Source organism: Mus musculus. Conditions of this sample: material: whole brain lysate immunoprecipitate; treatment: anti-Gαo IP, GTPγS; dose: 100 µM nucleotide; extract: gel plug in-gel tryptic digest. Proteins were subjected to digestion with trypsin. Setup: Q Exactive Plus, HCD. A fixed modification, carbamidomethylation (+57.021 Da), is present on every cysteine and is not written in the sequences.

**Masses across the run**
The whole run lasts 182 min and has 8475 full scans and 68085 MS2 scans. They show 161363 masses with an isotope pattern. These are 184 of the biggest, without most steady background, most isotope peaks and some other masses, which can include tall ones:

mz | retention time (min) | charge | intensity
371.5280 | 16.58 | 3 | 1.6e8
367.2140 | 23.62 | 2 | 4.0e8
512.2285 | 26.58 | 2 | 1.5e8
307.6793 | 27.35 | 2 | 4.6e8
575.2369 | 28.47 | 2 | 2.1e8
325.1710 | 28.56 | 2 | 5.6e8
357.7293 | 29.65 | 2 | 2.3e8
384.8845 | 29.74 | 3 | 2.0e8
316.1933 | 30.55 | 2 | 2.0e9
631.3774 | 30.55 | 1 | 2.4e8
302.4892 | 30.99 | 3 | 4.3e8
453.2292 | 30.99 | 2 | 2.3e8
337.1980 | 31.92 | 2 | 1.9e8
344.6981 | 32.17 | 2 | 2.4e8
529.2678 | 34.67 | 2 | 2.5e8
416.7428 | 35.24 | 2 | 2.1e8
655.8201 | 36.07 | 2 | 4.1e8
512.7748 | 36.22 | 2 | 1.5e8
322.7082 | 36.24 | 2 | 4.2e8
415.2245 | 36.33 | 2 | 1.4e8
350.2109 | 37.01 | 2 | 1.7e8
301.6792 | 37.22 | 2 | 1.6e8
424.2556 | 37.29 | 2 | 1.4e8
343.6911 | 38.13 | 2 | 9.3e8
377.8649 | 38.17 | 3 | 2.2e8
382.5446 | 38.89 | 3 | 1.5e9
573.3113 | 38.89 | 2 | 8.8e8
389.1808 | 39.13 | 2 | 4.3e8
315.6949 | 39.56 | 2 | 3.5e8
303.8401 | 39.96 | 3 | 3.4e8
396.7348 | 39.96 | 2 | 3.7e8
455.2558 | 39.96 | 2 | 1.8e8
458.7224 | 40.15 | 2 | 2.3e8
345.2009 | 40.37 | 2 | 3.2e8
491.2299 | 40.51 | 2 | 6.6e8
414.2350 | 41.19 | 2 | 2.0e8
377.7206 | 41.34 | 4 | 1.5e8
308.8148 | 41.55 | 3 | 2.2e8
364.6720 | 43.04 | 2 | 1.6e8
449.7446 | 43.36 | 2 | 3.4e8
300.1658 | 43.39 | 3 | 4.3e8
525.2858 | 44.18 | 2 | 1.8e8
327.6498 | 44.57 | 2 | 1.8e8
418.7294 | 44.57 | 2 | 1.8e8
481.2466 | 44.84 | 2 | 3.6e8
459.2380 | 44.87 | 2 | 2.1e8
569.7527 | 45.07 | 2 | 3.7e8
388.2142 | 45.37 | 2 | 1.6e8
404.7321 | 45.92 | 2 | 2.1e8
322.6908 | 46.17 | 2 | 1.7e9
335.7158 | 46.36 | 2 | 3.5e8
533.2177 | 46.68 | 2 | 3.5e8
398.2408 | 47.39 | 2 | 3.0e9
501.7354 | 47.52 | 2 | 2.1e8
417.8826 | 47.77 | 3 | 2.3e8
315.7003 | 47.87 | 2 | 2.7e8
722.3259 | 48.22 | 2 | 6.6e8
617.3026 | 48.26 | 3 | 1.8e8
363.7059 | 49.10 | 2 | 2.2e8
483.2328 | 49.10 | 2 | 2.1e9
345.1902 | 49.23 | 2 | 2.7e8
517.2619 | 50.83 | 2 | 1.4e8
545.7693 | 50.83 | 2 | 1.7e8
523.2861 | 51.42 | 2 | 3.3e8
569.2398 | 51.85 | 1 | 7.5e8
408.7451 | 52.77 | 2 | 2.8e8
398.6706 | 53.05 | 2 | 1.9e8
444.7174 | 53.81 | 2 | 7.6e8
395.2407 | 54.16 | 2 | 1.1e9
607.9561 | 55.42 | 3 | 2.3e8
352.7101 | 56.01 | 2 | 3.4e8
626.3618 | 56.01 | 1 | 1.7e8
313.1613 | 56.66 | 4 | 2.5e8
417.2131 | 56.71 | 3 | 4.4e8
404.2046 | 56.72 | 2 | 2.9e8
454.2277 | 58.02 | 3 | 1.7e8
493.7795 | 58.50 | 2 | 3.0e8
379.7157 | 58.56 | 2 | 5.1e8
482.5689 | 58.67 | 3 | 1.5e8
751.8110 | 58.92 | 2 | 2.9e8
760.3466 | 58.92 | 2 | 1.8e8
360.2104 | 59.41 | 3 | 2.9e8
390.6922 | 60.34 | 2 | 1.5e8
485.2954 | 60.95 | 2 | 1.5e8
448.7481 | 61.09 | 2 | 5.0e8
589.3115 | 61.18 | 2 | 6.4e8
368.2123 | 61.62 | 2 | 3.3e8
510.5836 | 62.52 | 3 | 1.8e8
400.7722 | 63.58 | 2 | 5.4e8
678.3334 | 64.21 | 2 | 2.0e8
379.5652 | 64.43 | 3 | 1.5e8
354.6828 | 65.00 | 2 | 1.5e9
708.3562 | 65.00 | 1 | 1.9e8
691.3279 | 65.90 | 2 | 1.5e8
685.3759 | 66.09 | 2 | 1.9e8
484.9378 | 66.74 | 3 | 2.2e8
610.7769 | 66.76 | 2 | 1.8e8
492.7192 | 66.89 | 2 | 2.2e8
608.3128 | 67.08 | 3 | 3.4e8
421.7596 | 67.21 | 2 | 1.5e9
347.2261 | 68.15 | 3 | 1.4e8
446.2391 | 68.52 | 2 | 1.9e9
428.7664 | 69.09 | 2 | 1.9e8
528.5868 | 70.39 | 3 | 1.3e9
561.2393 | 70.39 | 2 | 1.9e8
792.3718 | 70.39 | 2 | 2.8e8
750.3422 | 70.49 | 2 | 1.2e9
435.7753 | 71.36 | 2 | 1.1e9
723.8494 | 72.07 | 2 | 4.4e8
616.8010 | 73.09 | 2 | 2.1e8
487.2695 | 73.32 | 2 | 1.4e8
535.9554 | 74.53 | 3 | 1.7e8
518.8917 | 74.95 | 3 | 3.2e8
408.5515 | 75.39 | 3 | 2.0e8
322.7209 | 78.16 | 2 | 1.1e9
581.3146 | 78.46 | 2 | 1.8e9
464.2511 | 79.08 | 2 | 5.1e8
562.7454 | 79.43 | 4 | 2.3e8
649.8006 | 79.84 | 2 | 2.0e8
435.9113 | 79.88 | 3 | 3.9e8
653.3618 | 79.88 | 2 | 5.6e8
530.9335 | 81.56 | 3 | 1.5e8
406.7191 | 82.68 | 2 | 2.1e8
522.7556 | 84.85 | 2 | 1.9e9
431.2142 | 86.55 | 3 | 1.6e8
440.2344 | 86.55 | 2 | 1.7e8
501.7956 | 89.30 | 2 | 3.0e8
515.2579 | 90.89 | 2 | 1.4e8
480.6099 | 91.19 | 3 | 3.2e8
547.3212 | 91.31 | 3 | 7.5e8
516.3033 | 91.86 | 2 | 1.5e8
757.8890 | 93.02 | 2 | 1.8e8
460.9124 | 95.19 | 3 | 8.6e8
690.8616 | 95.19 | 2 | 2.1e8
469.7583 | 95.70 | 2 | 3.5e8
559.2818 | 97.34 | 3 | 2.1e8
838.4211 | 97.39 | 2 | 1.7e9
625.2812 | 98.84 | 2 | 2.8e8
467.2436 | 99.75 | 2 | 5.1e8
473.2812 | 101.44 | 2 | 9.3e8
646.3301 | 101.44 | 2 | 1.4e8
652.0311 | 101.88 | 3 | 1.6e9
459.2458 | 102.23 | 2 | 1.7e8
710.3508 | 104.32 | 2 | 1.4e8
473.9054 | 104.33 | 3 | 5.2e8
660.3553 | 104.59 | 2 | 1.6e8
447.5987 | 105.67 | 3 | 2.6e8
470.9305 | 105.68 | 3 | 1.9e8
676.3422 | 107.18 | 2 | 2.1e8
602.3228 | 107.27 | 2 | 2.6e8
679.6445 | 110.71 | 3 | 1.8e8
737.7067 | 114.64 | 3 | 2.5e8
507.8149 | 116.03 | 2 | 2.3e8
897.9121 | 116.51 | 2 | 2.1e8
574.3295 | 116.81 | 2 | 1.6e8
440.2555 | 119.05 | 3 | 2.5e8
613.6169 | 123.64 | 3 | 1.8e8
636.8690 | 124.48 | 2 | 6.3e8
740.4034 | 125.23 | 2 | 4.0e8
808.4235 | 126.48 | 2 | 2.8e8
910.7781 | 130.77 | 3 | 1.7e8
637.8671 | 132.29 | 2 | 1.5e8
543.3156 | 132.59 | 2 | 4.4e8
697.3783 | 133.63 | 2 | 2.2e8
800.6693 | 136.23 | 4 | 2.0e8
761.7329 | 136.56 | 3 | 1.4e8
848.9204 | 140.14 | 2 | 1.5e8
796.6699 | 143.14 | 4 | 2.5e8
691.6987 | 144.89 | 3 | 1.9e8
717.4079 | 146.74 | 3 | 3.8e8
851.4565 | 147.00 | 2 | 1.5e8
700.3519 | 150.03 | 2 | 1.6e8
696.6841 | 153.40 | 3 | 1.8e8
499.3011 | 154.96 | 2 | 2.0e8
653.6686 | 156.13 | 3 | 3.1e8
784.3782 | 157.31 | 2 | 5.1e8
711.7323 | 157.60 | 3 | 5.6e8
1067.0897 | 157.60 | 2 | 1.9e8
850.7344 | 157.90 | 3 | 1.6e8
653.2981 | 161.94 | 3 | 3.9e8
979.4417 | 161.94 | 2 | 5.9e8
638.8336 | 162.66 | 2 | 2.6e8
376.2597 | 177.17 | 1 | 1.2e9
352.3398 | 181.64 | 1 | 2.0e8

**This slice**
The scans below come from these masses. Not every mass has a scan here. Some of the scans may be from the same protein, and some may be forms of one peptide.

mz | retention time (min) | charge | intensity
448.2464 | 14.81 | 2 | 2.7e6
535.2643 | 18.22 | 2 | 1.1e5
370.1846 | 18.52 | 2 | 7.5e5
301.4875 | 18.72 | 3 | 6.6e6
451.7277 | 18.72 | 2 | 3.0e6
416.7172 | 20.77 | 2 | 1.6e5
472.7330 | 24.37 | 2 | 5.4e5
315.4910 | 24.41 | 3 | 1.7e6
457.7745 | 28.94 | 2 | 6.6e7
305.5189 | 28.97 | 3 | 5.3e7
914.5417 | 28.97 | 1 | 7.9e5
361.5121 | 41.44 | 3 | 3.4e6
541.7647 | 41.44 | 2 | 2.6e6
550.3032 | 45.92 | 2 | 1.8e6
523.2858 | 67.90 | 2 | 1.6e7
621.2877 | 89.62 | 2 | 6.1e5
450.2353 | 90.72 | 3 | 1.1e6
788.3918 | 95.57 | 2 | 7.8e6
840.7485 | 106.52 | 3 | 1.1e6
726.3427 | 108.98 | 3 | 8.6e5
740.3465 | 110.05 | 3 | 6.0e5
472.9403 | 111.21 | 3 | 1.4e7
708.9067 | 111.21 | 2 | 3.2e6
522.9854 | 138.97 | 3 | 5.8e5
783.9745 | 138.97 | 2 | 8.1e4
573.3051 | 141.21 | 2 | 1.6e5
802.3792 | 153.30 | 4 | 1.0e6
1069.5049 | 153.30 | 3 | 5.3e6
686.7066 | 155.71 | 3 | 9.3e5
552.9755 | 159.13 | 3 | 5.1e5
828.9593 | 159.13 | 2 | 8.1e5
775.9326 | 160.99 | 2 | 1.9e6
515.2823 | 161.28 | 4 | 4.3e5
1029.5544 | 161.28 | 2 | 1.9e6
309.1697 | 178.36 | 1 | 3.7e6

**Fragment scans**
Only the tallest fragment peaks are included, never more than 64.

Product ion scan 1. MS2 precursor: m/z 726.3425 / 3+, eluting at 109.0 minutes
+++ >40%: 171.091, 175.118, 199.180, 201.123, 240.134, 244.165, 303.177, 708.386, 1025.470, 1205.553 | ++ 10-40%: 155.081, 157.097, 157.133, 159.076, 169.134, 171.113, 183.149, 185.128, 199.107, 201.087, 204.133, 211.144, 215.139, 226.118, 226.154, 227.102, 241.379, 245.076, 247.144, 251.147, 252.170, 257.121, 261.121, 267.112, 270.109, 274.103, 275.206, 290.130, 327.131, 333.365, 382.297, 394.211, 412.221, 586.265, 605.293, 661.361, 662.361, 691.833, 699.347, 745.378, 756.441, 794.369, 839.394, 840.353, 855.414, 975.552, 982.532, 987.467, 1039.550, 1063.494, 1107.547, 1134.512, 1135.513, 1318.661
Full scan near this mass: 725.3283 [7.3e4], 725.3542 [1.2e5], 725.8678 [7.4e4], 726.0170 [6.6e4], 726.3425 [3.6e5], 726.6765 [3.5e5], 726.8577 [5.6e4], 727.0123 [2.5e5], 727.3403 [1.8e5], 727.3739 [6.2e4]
Candidates, best first:
  SADESGQALLAASHYASDEVR (confidence 90%)
Annotation:
b(11)-H2O: 1025.47
y(1): 175.12
y(11): 1205.55
y(7): 839.39
b(2): 159.08
b(3): 274.10
y(9): 1063.49
y(10) isotope: 1135.51
y(10): 1134.51
y(12): 1318.66
y(5): 605.29

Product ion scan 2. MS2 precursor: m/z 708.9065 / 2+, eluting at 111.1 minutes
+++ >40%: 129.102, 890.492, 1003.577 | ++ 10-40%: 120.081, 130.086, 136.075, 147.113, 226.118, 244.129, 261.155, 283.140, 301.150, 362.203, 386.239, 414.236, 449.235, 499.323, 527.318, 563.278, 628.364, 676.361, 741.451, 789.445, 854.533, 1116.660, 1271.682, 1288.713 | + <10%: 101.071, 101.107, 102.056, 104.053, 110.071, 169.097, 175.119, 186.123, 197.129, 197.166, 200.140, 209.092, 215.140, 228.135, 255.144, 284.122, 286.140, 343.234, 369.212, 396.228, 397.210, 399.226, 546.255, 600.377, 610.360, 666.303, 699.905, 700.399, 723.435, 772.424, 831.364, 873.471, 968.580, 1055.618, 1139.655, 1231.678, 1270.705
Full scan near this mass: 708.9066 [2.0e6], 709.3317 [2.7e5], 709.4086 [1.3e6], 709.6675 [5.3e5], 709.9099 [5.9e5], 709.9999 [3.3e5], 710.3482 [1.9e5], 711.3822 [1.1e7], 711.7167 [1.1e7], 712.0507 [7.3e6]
Candidates, best first:
  KGDILTLLNSTNK (confidence 99%)
Annotation:
y(1)-H2O: 129.10
y(8): 890.49
y(9): 1003.58
b(3): 301.15
y(6): 676.36
y(5): 563.28
y(2): 261.16
b(4): 414.24
y(1): 147.11
y(7): 789.45
y(12): 1288.71
b(7): 741.45
b(5): 527.32
a(4): 386.24
a(5): 499.32
y(4): 449.24
b(8): 854.53
y(3): 362.20
y(1)-NH3: 130.09
y(10): 1116.66
b(6): 628.36
y(2)-NH3: 244.13
y(12)-NH3: 1271.68
b(3)-H2O: 283.14
b(9): 968.58
b(6)-H2O: 610.36
b(3)-NH3: 284.12
b(4)-H2O: 396.23
y(11): 1231.68
a(1): 101.11
b(2): 186.12
b(7)-H2O: 723.44
parent-NH3++: 700.40
parent-H2O++: 699.91
b(4)-NH3: 397.21
int(GDI): 286.14
b(2)-NH3: 169.10
int(LN-CO): 200.14
int(LN): 228.14
b(12): 1270.71
int(LT): 215.14
int(LT-H2O): 197.13
b(10): 1055.62
y(5)-NH3: 546.26
y(8)-NH3: 873.47
int(GDIL): 399.23
y(7)-NH3: 772.42

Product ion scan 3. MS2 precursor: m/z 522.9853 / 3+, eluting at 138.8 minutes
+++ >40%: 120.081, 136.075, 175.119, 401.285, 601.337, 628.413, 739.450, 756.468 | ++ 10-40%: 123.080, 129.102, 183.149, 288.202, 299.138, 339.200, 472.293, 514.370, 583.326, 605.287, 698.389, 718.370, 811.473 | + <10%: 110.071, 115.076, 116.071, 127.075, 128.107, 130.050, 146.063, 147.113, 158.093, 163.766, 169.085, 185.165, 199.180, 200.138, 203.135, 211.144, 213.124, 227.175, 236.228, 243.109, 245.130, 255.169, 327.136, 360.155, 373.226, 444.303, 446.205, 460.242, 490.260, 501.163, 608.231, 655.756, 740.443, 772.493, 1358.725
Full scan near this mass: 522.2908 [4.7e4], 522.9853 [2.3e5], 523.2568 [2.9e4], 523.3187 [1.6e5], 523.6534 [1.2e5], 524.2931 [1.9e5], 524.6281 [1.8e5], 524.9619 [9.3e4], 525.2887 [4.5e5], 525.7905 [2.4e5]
Candidates, best first:
  KLMVEPLQNILIR (confidence 99%)
Annotation:
y(5): 628.41
b(5): 601.34
y(3): 401.29
y(1): 175.12
y(6): 756.47
y(6)-NH3: 739.45
y(4): 514.37
int(PL-CO): 183.15
b(7): 811.47
y(2): 288.20
b(6): 698.39
b(4): 472.29
int(PLQ): 339.20
b(5)-H2O: 583.33
int(LM): 245.13
int(PL): 211.14
int(IL-CO): 199.18
int(MVE): 360.16
b(3): 373.23
int(IL): 227.18
int(QN): 243.11
y(1)-NH3: 158.09

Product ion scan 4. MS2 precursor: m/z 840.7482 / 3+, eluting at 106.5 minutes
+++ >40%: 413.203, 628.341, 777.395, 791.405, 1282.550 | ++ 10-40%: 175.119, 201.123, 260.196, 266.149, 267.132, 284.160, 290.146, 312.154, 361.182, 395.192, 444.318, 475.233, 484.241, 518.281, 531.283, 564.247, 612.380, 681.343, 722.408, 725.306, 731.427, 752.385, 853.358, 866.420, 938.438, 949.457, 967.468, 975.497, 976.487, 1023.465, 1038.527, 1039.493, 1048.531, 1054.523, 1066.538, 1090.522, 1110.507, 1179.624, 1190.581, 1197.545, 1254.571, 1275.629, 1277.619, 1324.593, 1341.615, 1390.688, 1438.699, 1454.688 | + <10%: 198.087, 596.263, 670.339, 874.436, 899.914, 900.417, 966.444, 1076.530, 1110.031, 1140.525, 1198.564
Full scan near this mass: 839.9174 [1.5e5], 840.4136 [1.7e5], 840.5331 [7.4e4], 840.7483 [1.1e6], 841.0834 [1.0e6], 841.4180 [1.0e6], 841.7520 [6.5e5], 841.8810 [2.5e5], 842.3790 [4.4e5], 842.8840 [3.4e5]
Candidates, best first:
  (+26)-EKEPIVGSTDYGKDEDSAEALLK (confidence 70%)
  none of these (confidence 30%)
Annotation:
b(3): 413.20
b(2): 284.16
y(18)++: 949.46
b(3)-H2O: 395.19
y(20)++: 1054.52
b(2)-H2O: 266.15
y(2): 260.20
y(9): 975.50
b(2)-NH3: 267.13
y(10): 1090.52
y(4): 444.32
y(7): 731.43
y(12): 1275.63
b(6): 722.41
y(13): 1438.70
y(17)++ isotope: 900.42
y(17)++: 899.91
y(21)-H2O++: 1110.03

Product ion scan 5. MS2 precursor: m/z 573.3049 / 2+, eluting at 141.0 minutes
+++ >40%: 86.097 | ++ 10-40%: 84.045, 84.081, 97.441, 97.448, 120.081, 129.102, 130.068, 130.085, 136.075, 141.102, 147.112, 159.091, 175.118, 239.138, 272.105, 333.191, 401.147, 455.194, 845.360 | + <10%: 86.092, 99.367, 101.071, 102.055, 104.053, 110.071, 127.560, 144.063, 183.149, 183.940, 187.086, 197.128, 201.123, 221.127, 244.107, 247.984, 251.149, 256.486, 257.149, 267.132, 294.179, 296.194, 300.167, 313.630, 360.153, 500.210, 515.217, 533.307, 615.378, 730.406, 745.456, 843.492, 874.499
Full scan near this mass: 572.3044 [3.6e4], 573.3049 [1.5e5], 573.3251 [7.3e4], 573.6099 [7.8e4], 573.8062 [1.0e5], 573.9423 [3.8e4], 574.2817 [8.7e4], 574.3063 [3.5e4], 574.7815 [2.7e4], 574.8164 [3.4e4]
Candidates, best first:
  (+26)-MNEVISLWK (confidence 90%)
Annotation:
imm. L/I: 86.10
a(1): 130.07
y(1)-H2O: 129.10
imm. W: 159.09
b(3): 401.15
y(2): 333.19
imm. K-NH3: 84.08
b(2): 272.11
imm. E-H2O: 84.05
y(1): 147.11
y(1)-NH3: 130.09
y(4): 533.31
y(7): 874.50
imm. E: 102.06
y(6): 745.46
int(LW): 300.17
b(4): 500.21
a(2): 244.11
imm. M: 104.05
int(IS): 201.12

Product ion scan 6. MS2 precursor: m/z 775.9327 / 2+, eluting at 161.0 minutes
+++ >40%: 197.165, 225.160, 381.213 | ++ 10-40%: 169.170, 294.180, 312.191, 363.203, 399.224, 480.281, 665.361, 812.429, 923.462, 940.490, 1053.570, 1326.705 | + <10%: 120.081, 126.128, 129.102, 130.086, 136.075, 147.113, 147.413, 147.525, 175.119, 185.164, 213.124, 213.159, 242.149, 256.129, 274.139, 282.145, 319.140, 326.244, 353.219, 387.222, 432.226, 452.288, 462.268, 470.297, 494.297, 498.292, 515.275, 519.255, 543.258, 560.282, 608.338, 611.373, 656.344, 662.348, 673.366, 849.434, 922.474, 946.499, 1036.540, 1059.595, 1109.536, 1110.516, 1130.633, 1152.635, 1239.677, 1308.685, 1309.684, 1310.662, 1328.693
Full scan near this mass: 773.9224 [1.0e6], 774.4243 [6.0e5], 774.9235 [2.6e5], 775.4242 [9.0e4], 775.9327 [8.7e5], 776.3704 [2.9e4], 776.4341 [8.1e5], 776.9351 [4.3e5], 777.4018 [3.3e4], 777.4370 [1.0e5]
Candidates, best first:
  IVDAVIKYKDSSGR (confidence 60%)
  none of these (confidence 40%)
Annotation:
b(4)-H2O: 381.21
y(9): 1053.57
b(5)-H2O: 480.28
y(8)-NH3: 923.46
y(8): 940.49
b(4): 399.22
b(5): 498.29
y(10): 1152.64
b(11)-NH3++: 608.34
imm. Y: 136.08
a(5): 470.30
b(6): 611.37
b(2): 213.16
y(8)-H2O: 922.47
y(1): 175.12
a(2): 185.16
y(9)-NH3: 1036.54

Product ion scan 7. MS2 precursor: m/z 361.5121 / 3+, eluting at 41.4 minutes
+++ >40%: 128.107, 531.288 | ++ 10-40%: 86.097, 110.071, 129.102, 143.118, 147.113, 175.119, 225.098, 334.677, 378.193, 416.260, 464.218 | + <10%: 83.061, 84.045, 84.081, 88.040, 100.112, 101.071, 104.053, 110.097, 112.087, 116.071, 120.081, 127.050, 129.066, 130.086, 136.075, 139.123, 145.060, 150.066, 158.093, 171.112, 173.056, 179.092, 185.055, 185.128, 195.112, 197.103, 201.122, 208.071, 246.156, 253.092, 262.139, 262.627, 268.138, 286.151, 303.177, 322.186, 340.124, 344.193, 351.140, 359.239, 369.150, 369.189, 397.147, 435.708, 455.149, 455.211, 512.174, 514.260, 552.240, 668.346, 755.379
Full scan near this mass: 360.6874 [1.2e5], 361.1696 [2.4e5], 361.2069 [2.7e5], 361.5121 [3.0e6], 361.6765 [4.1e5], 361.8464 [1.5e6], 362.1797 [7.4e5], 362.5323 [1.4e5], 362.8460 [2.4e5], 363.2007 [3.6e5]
Candidates, best first:
  (ac)-LGDSHDLQR (confidence 90%)
Annotation:
a(1): 128.11
y(4): 531.29
imm. L/I: 86.10
imm. H: 110.07
y(1): 175.12
y(3): 416.26
y(5)++: 334.68
y(6)++: 378.19
y(8)++: 464.22
int(SH): 225.10
y(5): 668.35
y(2): 303.18
y(6): 755.38
int(SH-CO): 197.10
y(7)++: 435.71
imm. Q-NH3: 84.05
int(GD): 173.06
b(5): 552.24
y(1)-NH3: 158.09
y(2)-NH3: 286.15
imm. Q: 101.07
int(HD): 253.09
imm. R-NH3: 112.09
int(DSH): 340.12
b(2)-H2O: 195.11
y(8)-H2O++: 455.21
imm. D: 88.04
y(4)-NH3: 514.26
int(DSHD): 455.15
a(2): 185.13
int(GDSH): 397.15
y(6)-H2O++: 369.19
int(GD-CO): 145.06

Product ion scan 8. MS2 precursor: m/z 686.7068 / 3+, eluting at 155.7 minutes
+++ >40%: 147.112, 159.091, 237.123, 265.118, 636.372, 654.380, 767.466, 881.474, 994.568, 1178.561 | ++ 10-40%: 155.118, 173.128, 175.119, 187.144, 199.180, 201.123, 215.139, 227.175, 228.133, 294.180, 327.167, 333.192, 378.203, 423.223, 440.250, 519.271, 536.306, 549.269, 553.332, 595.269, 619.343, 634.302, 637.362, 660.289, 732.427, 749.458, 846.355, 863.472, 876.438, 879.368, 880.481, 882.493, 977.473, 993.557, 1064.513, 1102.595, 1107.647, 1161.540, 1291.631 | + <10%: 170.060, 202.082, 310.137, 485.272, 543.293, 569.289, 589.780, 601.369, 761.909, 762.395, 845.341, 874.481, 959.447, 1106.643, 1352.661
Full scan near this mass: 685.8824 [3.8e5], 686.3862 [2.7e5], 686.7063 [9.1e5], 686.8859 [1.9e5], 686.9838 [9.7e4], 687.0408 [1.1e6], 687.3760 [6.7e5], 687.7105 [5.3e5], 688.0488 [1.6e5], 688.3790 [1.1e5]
Candidates, best first:
  (+26)-KGDILTLLNSTNKDWWK (confidence 90%)
Annotation:
b(7): 767.47
b(6)-H2O: 636.37
imm. W: 159.09
y(9): 1178.56
y(1): 147.11
b(6): 654.38
y(3): 519.27
b(6)-NH3: 637.36
y(2): 333.19
y(6): 876.44
b(5): 553.33
b(1): 155.12
y(8): 1064.51
b(7)-H2O: 749.46
y(7): 977.47
y(4): 634.30
b(4): 440.25
b(3): 327.17
int(LT-CO): 187.14
int(IL-CO): 199.18
y(9)-NH3: 1161.54
y(10): 1291.63
b(5)-NH3: 536.31
int(IL): 227.18
b(4)-NH3: 423.22
int(LT): 215.14
int(LN): 228.13
b(15)++: 863.47
b(14)-NH3++: 761.91
y(5): 762.40
b(3)-NH3: 310.14
int(NS): 202.08
y(9)++: 589.78

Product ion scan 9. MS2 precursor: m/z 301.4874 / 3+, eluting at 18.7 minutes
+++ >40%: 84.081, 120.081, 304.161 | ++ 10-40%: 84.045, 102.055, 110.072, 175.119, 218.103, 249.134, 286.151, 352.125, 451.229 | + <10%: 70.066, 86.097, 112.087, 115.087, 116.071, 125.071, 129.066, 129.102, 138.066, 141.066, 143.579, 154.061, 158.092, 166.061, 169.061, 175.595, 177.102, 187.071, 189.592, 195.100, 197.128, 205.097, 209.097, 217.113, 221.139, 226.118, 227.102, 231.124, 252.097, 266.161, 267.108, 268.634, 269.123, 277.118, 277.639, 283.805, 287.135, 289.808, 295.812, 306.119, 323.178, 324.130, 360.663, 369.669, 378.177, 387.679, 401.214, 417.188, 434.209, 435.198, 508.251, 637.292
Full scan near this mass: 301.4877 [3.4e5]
Candidates, best first:
  KHEGFER (confidence 99%)
Annotation:
imm. F: 120.08
y(2): 304.16
imm. K-NH3: 84.08
b(2)-NH3: 249.13
y(1): 175.12
y(2)-H2O: 286.15
imm. E: 102.06
imm. H: 110.07
imm. E-H2O: 84.05
y(3): 451.23
b(4)-NH3++: 218.10
int(HEG-H2O): 306.12
y(4): 508.25
b(4)-NH3: 435.20
y(3)++: 226.12
int(GF-CO): 177.10
b(3)-NH3++: 189.59
y(2)-NH3: 287.14
int(HEG): 324.13
b(2)-NH3++: 125.07
parent-NH3+++: 295.81
imm. R-NH3: 112.09
b(3)-NH3: 378.18
int(EG): 187.07
y(1)-NH3: 158.09
int(EG-H2O): 169.06
y(6)++: 387.68
y(2)-H2O++: 143.58
b(2): 266.16
int(HE): 267.11
y(3)-H2O++: 217.11
y(5): 637.29
int(FE): 277.12
int(GF): 205.10

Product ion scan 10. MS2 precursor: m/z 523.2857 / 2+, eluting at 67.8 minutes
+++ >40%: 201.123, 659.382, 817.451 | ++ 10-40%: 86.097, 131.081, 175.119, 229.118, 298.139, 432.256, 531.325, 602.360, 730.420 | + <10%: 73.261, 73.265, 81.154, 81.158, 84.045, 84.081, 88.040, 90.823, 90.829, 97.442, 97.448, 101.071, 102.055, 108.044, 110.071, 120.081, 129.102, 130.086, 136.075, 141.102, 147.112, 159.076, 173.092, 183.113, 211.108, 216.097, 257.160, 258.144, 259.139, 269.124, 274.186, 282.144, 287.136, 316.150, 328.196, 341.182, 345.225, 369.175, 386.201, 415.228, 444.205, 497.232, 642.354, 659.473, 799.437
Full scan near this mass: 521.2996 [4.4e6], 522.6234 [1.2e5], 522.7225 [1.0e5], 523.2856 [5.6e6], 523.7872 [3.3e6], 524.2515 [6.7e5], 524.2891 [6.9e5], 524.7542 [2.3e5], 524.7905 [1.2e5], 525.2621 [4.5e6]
Candidates, best first:
  DLSAGAVSAVR (confidence 99%)
Annotation:
a(2): 201.12
y(7): 659.38
y(9): 817.45
y(8): 730.42
b(2): 229.12
imm. L/I: 86.10
y(5): 531.33
y(4): 432.26
b(3)-H2O: 298.14
y(6): 602.36
y(1): 175.12
int(SA-CO): 131.08
int(SA): 159.08
b(3): 316.15
y(3): 345.23
int(SAGA): 287.14
int(SAG): 216.10
a(1): 88.04
y(2)-NH3: 257.16
b(4)-H2O: 369.18
y(9)-H2O: 799.44
int(AVS): 258.14
y(3)-NH3: 328.20
y(4)-NH3: 415.23
b(5): 444.21
y(2): 274.19
b(6)-H2O: 497.23
b(2)-H2O: 211.11
y(7)-NH3: 642.35

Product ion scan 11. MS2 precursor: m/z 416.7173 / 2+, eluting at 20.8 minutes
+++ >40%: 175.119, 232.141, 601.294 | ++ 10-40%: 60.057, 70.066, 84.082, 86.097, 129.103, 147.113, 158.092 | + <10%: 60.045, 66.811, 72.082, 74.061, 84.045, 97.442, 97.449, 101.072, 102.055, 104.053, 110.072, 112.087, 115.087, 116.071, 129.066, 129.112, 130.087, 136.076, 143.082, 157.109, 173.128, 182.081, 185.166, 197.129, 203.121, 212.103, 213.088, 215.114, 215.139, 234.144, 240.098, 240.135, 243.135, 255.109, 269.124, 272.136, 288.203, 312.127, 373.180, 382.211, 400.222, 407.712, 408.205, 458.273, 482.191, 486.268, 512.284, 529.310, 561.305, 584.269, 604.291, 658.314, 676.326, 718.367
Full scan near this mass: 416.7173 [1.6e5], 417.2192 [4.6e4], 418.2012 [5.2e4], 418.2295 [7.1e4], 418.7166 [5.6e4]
Candidates, best first:
  RDTIN(deam)GR (confidence 99%)
Annotation:
y(2): 232.14
y(1): 175.12
b(5): 601.29
imm. L/I: 86.10
y(1)-NH3: 158.09
parent-NH3++: 408.21
imm. R-NH3: 112.09
y(6): 676.33
b(5)-NH3: 584.27
y(5): 561.31
b(2): 272.14
y(2)-NH3: 215.11
int(TI): 215.14
b(6): 658.31
imm. T: 74.06
y(1)-H2O: 157.11
int(TI-H2O): 197.13
b(4): 486.27
parent-H2O++: 407.71
a(4): 458.27
b(3): 373.18
b(2)-NH3: 255.11
a(1): 129.11

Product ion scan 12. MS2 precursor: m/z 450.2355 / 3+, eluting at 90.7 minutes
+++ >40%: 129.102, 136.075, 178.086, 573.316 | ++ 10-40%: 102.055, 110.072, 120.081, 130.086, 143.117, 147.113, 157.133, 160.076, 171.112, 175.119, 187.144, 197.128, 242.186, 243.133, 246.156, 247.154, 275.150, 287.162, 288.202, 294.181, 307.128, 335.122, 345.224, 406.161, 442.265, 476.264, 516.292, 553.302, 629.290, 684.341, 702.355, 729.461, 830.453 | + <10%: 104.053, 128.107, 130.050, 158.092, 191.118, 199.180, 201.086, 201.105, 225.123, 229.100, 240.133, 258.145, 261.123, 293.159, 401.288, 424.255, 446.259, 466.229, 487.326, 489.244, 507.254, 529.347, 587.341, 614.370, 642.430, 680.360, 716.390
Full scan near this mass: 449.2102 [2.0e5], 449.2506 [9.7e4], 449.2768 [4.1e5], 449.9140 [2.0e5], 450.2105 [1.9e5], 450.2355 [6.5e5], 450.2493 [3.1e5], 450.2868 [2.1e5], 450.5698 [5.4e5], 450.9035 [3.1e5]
Candidates, best first:
  (ac)-YEALKEPMVAR (confidence 90%)
Annotation:
y(5): 573.32
a(1): 178.09
imm. Y: 136.08
y(1): 175.12
y(3): 345.22
b(3): 406.16
y(4): 476.26
imm. E: 102.06
y(6): 702.36
b(2): 335.12
a(2): 307.13
int(VA-CO): 143.12
y(2): 246.16
y(5)++: 287.16
int(VA): 171.11
int(EALK): 442.27
y(7): 830.45
int(LK): 242.19
int(KE): 258.15
int(PM-CO): 201.11
y(1)-NH3: 158.09
int(KE-H2O): 240.13
int(EA): 201.09
int(PM): 229.10
imm. M: 104.05

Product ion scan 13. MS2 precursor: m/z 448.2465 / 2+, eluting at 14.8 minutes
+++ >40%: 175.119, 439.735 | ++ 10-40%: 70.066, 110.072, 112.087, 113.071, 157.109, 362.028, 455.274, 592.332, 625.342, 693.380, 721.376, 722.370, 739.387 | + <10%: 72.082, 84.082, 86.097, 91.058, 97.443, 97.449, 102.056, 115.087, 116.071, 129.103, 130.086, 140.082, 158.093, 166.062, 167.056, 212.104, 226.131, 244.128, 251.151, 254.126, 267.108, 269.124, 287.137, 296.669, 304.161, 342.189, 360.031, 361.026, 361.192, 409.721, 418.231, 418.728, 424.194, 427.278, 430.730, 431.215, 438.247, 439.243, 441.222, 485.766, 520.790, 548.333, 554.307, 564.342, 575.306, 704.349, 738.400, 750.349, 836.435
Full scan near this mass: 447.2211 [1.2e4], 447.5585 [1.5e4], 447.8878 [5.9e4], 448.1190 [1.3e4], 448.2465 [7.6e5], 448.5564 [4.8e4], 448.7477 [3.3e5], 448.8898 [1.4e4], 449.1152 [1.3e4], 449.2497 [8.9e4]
Candidates, best first:
  RNALHER (confidence 99%)
Annotation:
y(1): 175.12
parent-NH3++: 439.74
y(6): 739.39
b(6): 721.38
imm. H: 110.07
b(5): 592.33
b(4): 455.27
imm. R-NH3: 112.09
y(1)-H2O: 157.11
a(6): 693.38
y(5): 625.34
b(5)++: 296.67
imm. E: 102.06
y(1)-NH3: 158.09
parent-H2O++: 439.24
b(6)-NH3: 704.35
b(4)-NH3: 438.25
y(3): 441.22
b(6)++: 361.19
y(4): 554.31
b(5)-NH3: 575.31
y(2): 304.16
y(2)-NH3: 287.14
a(4): 427.28
a(5): 564.34
y(3)-NH3: 424.19
b(3): 342.19
b(2)-NH3: 254.13
int(LH): 251.15
int(HE): 267.11
imm. L/I: 86.10

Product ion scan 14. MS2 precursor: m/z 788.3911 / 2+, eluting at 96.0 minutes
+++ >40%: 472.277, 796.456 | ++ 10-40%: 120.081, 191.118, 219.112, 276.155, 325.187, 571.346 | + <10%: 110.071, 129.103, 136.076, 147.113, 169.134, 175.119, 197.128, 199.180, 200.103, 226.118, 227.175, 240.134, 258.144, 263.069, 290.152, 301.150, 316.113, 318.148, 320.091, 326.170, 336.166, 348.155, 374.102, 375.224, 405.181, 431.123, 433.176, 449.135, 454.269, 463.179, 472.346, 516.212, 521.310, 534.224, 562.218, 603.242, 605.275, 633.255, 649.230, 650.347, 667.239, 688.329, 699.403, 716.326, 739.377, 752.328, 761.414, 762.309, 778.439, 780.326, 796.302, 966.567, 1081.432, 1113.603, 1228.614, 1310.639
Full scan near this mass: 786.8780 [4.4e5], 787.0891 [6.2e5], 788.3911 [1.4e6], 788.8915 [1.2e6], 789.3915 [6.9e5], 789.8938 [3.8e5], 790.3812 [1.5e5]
Candidates, best first:
  FAEDM(ox)GIPQVPVEK (confidence 99%)
Annotation:
y(7): 796.46
y(4): 472.28
imm. F: 120.08
b(2): 219.11
a(2): 191.12
int(PQV): 325.19
y(2): 276.16
y(5): 571.35
a(7): 752.33
int(PQ): 226.12
b(7)-CH4SO: 716.33
y(2)-H2O: 258.14
y(1): 147.11
y(9): 966.57
y(1)-H2O: 129.10
int(PVE): 326.17
int(PQVPVE): 650.35
b(7): 780.33
int(DM(ox)): 263.07
b(4): 463.18
int(M(ox)GI): 318.15
b(3): 348.16
b(6)-CH4SO: 603.24
int(VP): 197.13
int(EDM(ox)G): 449.14
int(DM(ox)G): 320.09
y(3): 375.22
int(VP-CO): 169.13
b(6): 667.24
y(4)-H2O: 454.27
int(AED): 316.11
y(10): 1113.60
y(7)-H2O: 778.44
y(11): 1228.61
int(PQVPV): 521.31
b(7)-H2O: 762.31
int(DM(ox)GI): 433.18
b(6)-H2O: 649.23
y(6): 699.40

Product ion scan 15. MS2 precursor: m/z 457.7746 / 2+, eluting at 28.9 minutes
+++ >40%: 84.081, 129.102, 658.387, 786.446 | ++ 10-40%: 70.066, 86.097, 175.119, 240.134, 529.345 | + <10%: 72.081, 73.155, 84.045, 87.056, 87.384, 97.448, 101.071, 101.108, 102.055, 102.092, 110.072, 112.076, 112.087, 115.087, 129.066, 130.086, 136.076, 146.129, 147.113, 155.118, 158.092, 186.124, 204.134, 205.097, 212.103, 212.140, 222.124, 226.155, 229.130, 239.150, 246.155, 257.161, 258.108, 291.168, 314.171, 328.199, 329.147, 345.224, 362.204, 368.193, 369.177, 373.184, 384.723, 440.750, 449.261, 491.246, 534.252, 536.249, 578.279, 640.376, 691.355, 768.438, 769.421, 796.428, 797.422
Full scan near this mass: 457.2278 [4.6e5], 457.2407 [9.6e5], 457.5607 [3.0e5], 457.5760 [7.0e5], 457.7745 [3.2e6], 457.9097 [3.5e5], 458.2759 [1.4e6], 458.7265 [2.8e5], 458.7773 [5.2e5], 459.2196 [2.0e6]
Candidates, best first:
  KQEALVAR (confidence 99%)
Annotation:
imm. K-NH3: 84.08
y(6): 658.39
y(7): 786.45
y(5): 529.35
imm. L/I: 86.10
y(1): 175.12
b(2)-NH3: 240.13
b(2)-H2O: 239.15
imm. Q: 101.07
y(7)-NH3: 769.42
a(1): 101.11
imm. E-H2O: 84.05
y(3): 345.22
parent-NH3++: 449.26
y(2): 246.16
imm. V: 72.08
b(7)-NH3++: 362.20
b(2): 257.16
y(2)-NH3: 229.13
y(7)-H2O++: 384.72
imm. E: 102.06
int(QEA): 329.15
y(6)-H2O: 640.38
y(3)-NH3: 328.20
imm. R-NH3: 112.09
b(3)-NH3: 369.18
y(7)-H2O: 768.44
int(EAL): 314.17
y(1)-NH3: 158.09
b(3)-H2O: 368.19
int(QE): 258.11

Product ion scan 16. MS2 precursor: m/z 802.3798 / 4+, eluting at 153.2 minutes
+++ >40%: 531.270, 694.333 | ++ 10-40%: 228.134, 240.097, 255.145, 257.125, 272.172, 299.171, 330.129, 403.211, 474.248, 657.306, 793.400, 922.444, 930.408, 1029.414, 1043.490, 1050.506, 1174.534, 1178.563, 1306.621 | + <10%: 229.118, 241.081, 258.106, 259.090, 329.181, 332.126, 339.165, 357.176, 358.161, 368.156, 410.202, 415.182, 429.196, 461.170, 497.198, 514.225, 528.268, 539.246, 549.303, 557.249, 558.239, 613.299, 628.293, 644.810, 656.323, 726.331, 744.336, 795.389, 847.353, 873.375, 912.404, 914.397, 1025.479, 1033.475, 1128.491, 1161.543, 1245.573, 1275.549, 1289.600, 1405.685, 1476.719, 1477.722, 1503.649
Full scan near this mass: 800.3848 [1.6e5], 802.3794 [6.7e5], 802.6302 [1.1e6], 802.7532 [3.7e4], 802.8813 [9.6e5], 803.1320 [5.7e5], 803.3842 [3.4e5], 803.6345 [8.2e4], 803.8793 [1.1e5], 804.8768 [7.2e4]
Candidates, best first:
  VAEDLESEGLMAEEVQAVQQQEVYGAMPR (confidence 99%)
Annotation:
y(6): 694.33
y(5): 531.27
y(7): 793.40
y(8): 922.44
y(2): 272.17
b(10): 1043.49
b(9): 930.41
y(9): 1050.51
y(10): 1178.56
y(11): 1306.62
y(3): 403.21
int(VQA): 299.17
y(4): 474.25
int(VQ): 228.13
int(QE-H2O): 240.10
b(6): 657.31
b(11): 1174.53
y(2)-NH3: 255.15
int(AEE): 330.13
int(QQ): 257.13
int(AEDL): 429.20
y(11)-NH3: 1289.60
int(EVQ): 357.18
int(EE): 259.09
y(12): 1405.69
b(5): 528.27
y(10)-NH3: 1161.54
b(8): 873.38
b(12): 1245.57
int(EVQ-H2O): 339.17
int(QE): 258.11
b(10)-H2O: 1025.48
b(9)-H2O: 912.40
int(EDL): 358.16
int(MAE): 332.13
y(9)-NH3: 1033.48
b(7): 744.34
y(13) isotope: 1477.72
int(QQQE): 514.23
y(11)-H2O++: 644.81
y(4)-NH3++: 229.12
y(13): 1476.72
b(4): 415.18
b(7)-H2O: 726.33
b(14): 1503.65
int(EE-H2O): 241.08
int(MAEE): 461.17

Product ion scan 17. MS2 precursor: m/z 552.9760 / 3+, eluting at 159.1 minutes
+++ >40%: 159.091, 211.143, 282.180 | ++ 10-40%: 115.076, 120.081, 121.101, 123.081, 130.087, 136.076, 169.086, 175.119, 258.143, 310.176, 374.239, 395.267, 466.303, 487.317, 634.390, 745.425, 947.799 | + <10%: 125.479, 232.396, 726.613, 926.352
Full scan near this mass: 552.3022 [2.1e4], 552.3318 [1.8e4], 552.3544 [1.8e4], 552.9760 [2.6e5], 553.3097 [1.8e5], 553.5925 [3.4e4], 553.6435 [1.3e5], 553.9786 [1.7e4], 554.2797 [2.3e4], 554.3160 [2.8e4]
Candidates, best first:
  (+26)-LAALADQWQFLVQK (confidence 90%)
Annotation:
imm. W: 159.09
b(3): 282.18
b(2): 211.14
imm. F: 120.08
b(4): 395.27
y(4): 487.32
y(5): 634.39
b(5): 466.30
y(3): 374.24
y(2)-NH3: 258.14
y(1)-NH3: 130.09
y(6)-NH3: 745.43

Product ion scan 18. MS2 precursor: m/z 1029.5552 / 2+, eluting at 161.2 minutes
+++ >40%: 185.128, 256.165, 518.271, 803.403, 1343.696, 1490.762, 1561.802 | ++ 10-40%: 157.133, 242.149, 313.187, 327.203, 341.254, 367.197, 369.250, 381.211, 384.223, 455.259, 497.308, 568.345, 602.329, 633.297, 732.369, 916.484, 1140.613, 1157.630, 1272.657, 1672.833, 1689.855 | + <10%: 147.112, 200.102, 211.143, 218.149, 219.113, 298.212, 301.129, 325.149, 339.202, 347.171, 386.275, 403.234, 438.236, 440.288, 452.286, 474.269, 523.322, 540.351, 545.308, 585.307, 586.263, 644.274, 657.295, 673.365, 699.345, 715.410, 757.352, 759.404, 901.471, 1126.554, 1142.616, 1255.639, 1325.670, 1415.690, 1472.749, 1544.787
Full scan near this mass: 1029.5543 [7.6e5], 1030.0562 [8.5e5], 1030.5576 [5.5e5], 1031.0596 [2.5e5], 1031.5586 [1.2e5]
Candidates, best first:
  IAALQAFADQLIAVDHYAK (confidence 99%)
Annotation:
b(3): 256.17
b(2): 185.13
y(7): 803.40
y(14): 1561.80
y(13): 1490.76
y(4): 518.27
y(12): 1343.70
y(5): 633.30
int(ALQ): 313.19
y(11): 1272.66
int(AALQ): 384.22
int(LQ): 242.15
y(8): 916.48
a(4): 341.25
y(6): 732.37
a(2): 157.13
y(15): 1689.86
y(3): 381.21
y(10): 1157.63
b(6): 568.35
b(4): 369.25
y(10)-NH3: 1140.61
y(15)-NH3: 1672.83
b(5): 497.31
b(11): 1142.62
int(HY): 301.13
y(13)-H2O: 1472.75
b(9): 901.47
b(7): 715.41
y(12)-H2O: 1325.67
int(LIA): 298.21
y(11)-NH3: 1255.64
int(QAF): 347.17
y(1): 147.11
int(AF): 219.11
int(QA): 200.10
y(2): 218.15
y(14)-NH3: 1544.79
a(6): 540.35

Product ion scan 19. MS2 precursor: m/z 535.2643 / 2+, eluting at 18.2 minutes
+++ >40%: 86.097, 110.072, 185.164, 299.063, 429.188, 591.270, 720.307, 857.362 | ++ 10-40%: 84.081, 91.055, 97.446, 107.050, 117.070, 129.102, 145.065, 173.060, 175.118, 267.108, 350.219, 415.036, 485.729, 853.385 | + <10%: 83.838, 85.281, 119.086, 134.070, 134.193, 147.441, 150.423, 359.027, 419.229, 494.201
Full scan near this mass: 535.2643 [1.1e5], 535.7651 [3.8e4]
Candidates, best first:
  VIHECQQR (confidence 99%)
Annotation:
y(6)++: 429.19
y(6): 857.36
y(5): 720.31
imm. H: 110.07
y(4): 591.27
a(2): 185.16
imm. L/I: 86.10
y(7)++: 485.73
y(1): 175.12
b(3): 350.22
int(HE): 267.11

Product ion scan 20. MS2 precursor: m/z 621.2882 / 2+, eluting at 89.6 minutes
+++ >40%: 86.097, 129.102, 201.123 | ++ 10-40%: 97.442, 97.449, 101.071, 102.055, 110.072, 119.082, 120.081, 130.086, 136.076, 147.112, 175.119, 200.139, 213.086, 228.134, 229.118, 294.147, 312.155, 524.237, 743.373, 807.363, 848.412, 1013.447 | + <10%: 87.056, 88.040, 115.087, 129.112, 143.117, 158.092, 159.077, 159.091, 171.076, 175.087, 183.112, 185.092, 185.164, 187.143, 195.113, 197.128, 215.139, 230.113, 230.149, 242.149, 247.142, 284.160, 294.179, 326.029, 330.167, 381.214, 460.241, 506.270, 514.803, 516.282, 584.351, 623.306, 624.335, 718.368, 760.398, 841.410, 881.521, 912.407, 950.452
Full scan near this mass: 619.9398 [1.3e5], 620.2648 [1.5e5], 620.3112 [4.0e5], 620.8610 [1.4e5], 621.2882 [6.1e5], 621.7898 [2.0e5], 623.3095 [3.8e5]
Candidates, best first:
  DLTSW(ox)VTEM(ox)K (confidence 60%)
  none of these (confidence 40%)
Annotation:
imm. L/I: 86.10
a(2): 201.12
y(1)-H2O: 129.10
b(2): 229.12
y(4): 524.24
y(2): 294.15
imm. E: 102.06
y(1): 147.11
y(5)++: 312.16
y(1)-NH3: 130.09
y(6)-H2O: 807.36
y(7)-CH4SO: 848.41
y(8): 1013.45
y(4)-CH4SO: 460.24
y(7): 912.41
int(LT): 215.14
y(2)-CH4SO: 230.15
y(5): 623.31
a(1): 88.04
int(LT-CO): 187.14
imm. W: 159.09
int(LT-H2O): 197.13
b(3): 330.17

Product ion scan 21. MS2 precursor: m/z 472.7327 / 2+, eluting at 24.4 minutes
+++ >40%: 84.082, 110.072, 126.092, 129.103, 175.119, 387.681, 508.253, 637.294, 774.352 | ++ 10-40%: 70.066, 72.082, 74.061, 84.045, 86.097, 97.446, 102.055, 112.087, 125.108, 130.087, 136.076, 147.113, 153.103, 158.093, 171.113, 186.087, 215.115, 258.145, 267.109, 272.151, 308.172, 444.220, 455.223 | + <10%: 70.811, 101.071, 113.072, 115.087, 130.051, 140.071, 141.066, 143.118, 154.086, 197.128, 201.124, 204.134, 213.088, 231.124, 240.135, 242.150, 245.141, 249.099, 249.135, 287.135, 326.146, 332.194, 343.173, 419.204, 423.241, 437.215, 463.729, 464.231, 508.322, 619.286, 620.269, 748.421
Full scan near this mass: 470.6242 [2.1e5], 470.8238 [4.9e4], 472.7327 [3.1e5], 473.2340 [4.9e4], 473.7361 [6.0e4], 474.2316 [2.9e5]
Compared with scan 9, this peptide measures about 42.01 Da heavier. Recurring here: scan 9's y(1), y(4), y(5) and y(6)++. Moved by the same mass: scan 9's b(2) to 308.17.
Candidates, best first:
  (ac)-KHEGFER (confidence 90%)
Annotation:
y(5): 637.29
imm. K-NH3: 84.08
y(1): 175.12
y(4): 508.25
imm. H: 110.07
y(6)++: 387.68
y(6): 774.35
imm. E: 102.06
b(1): 171.11
imm. E-H2O: 84.05
y(1)-NH3: 158.09
b(2): 308.17
imm. R-NH3: 112.09
b(3): 437.22
y(5)-H2O: 619.29
a(1): 143.12
parent-H2O++: 463.73
y(5)-NH3: 620.27
y(2)-NH3: 287.14
b(3)-H2O: 419.20

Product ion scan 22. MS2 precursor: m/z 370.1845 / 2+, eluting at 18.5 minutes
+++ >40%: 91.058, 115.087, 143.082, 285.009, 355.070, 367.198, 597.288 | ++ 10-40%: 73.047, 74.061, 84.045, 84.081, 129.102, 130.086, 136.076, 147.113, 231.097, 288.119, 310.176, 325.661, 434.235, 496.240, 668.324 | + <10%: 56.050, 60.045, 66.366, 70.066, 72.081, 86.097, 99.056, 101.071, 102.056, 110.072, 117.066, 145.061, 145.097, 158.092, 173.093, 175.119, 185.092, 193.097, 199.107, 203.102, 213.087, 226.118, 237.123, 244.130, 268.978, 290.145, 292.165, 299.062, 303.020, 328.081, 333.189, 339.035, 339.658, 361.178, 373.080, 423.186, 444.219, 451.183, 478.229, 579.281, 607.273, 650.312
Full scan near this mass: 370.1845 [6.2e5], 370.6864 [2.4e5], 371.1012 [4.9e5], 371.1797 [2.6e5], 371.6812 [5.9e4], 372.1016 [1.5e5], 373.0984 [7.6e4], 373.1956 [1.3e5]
Candidates, best first:
  AATEGYK (confidence 99%)
Annotation:
a(2): 115.09
y(5): 597.29
b(2): 143.08
y(3): 367.20
imm. Y: 136.08
y(1): 147.11
y(1)-H2O: 129.10
y(4): 496.24
imm. K-NH3: 84.08
y(6): 668.32
int(TEG): 288.12
int(TE): 231.10
imm. E-H2O: 84.05
imm. T: 74.06
y(1)-NH3: 130.09
y(2): 310.18
y(6)-H2O++: 325.66
y(6)-H2O: 650.31
y(4)-H2O: 478.23
int(TE-CO): 203.10
int(TE-H2O): 213.09
parent-H2O++: 361.18
y(5)-H2O: 579.28
int(AT): 173.09
imm. E: 102.06
b(3)-H2O: 226.12
y(5)-H2O++: 290.15
y(2)-H2O: 292.17
int(TEGY): 451.18
int(AT-CO): 145.10
b(3): 244.13

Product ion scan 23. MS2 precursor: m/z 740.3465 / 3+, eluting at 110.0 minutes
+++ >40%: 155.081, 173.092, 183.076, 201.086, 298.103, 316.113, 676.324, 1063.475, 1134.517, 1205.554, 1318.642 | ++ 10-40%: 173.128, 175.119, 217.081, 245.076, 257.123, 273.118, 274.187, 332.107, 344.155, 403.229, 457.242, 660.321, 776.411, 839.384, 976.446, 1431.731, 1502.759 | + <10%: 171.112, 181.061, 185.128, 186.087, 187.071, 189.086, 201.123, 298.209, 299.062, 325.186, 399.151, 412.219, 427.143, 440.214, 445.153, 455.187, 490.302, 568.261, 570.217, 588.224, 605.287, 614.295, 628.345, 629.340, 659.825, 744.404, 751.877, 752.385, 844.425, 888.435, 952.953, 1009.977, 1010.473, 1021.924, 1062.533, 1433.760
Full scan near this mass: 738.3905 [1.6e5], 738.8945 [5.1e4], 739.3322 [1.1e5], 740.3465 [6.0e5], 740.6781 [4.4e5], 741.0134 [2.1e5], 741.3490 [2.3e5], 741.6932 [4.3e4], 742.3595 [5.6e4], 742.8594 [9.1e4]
Against scan 1, this peptide measures about 42.01 Da heavier. Shared peaks include scan 1's y(1), y(5), y(7), y(9), y(10), y(11) and y(12). Moved by the same mass: that scan's b(2) to 201.09, b(3) to 316.11.
Candidates, best first:
  (ac)-SADESGQALLAASHYASDEVR (confidence 90%)
Annotation:
y(11): 1205.55
a(2): 173.09
b(2)-H2O: 183.08
y(9): 1063.48
b(3): 316.11
y(10): 1134.52
y(12): 1318.64
b(2): 201.09
y(6): 676.32
b(3)-H2O: 298.10
int(DE): 245.08
y(8): 976.45
y(7): 839.38
y(2): 274.19
y(3): 403.23
y(13): 1431.73
y(1): 175.12
int(SGQA): 344.16
int(GQA): 257.12
y(14): 1502.76
int(SGQ): 273.12
int(ES): 217.08
int(DES): 332.11
b(4): 445.15
y(5): 605.29
int(GQ): 186.09
int(ES-CO): 189.09
y(12)++: 659.83
y(19)++ isotope: 1010.47
b(4)-H2O: 427.14
int(AL): 185.13
y(16)++: 844.43
int(ALL): 298.21
y(14)++: 751.88
int(AD): 187.07
y(19)++: 1009.98

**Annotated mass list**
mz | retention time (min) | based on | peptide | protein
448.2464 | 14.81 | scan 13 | RNALHER | Sptan1
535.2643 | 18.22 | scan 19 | VIHECQQR | Cul2
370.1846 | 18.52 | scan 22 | AATEGYK | Asrgl1
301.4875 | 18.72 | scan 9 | KHEGFER | Sptan1
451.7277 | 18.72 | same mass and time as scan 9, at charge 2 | KHEGFER | Sptan1
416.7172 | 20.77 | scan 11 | RDTIN(deam)GR | Sptan1
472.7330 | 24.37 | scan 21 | (ac)-KHEGFER | Sptan1
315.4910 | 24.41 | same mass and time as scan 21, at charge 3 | (ac)-KHEGFER | Sptan1
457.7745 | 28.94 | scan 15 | KQEALVAR | Sptan1
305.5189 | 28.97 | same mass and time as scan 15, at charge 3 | KQEALVAR | Sptan1
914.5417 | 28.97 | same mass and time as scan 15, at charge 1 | KQEALVAR | Sptan1
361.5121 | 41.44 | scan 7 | (ac)-LGDSHDLQR | Sptan1
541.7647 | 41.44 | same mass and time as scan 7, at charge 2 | (ac)-LGDSHDLQR | Sptan1
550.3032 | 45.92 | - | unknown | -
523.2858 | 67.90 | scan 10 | DLSAGAVSAVR | Asrgl1
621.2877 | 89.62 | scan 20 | DLTSW(ox)VTEM(ox)K (uncertain) | Sptan1, if the peptide is right
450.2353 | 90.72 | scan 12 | (ac)-YEALKEPMVAR | Sptan1
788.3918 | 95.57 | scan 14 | FAEDM(ox)GIPQVPVEK | Asrgl1
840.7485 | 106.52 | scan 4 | (+26)-EKEPIVGSTDYGKDEDSAEALLK (uncertain) | Sptan1, if the peptide is right
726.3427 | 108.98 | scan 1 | SADESGQALLAASHYASDEVR | Sptan1
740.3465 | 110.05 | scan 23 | (ac)-SADESGQALLAASHYASDEVR | Sptan1
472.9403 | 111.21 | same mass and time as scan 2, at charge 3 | KGDILTLLNSTNK | Sptan1
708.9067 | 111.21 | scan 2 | KGDILTLLNSTNK | Sptan1
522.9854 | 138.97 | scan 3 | KLMVEPLQNILIR | Cul2
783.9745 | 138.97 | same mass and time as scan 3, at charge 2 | KLMVEPLQNILIR | Cul2
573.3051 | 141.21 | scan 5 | (+26)-MNEVISLWK | Sptan1
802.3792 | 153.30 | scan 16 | VAEDLESEGLMAEEVQAVQQQEVYGAMPR | Sptan1
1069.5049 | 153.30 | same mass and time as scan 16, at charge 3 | VAEDLESEGLMAEEVQAVQQQEVYGAMPR | Sptan1
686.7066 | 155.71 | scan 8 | (+26)-KGDILTLLNSTNKDWWK | Sptan1
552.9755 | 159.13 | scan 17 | (+26)-LAALADQWQFLVQK | Sptan1
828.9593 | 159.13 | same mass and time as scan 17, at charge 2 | (+26)-LAALADQWQFLVQK | Sptan1
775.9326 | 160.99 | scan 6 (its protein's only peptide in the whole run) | IVDAVIKYKDSSGR (uncertain) | Smarca4, if the peptide is right (rests on one peptide)
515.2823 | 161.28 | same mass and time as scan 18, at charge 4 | IAALQAFADQLIAVDHYAK | Sptan1
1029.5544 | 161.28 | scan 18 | IAALQAFADQLIAVDHYAK | Sptan1
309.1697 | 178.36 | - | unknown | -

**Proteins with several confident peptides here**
- Scans 1, 2, 5, 7, 8, 9, 11, 12, 13, 15, 16, 17, 18, 21 and 23: 13 peptides of Spectrin alpha chain, non-erythrocytic 1 (Sptan1, P16546). These scans cover residues 419-439, 555-561, 653-661, 758-776, 990-1006, 1153-1181, 1274-1280, 1335-1343, 1501-1519, 1633-1646 and 1739-1745 of its 2472 residues. Scans 4 and 20 may belong here too.
- Scans 3 and 19: 2 peptides of Cullin-2 (Cul2, Q9D4H8). These scans cover residues 149-161 and 262-269 of its 745 residues.
- Scans 10, 14 and 22: 3 peptides of Isoaspartyl peptidase/L-asparaginase (Asrgl1, Q8C0M9). These scans cover residues 47-53, 103-113 and 142-155 of its 326 residues.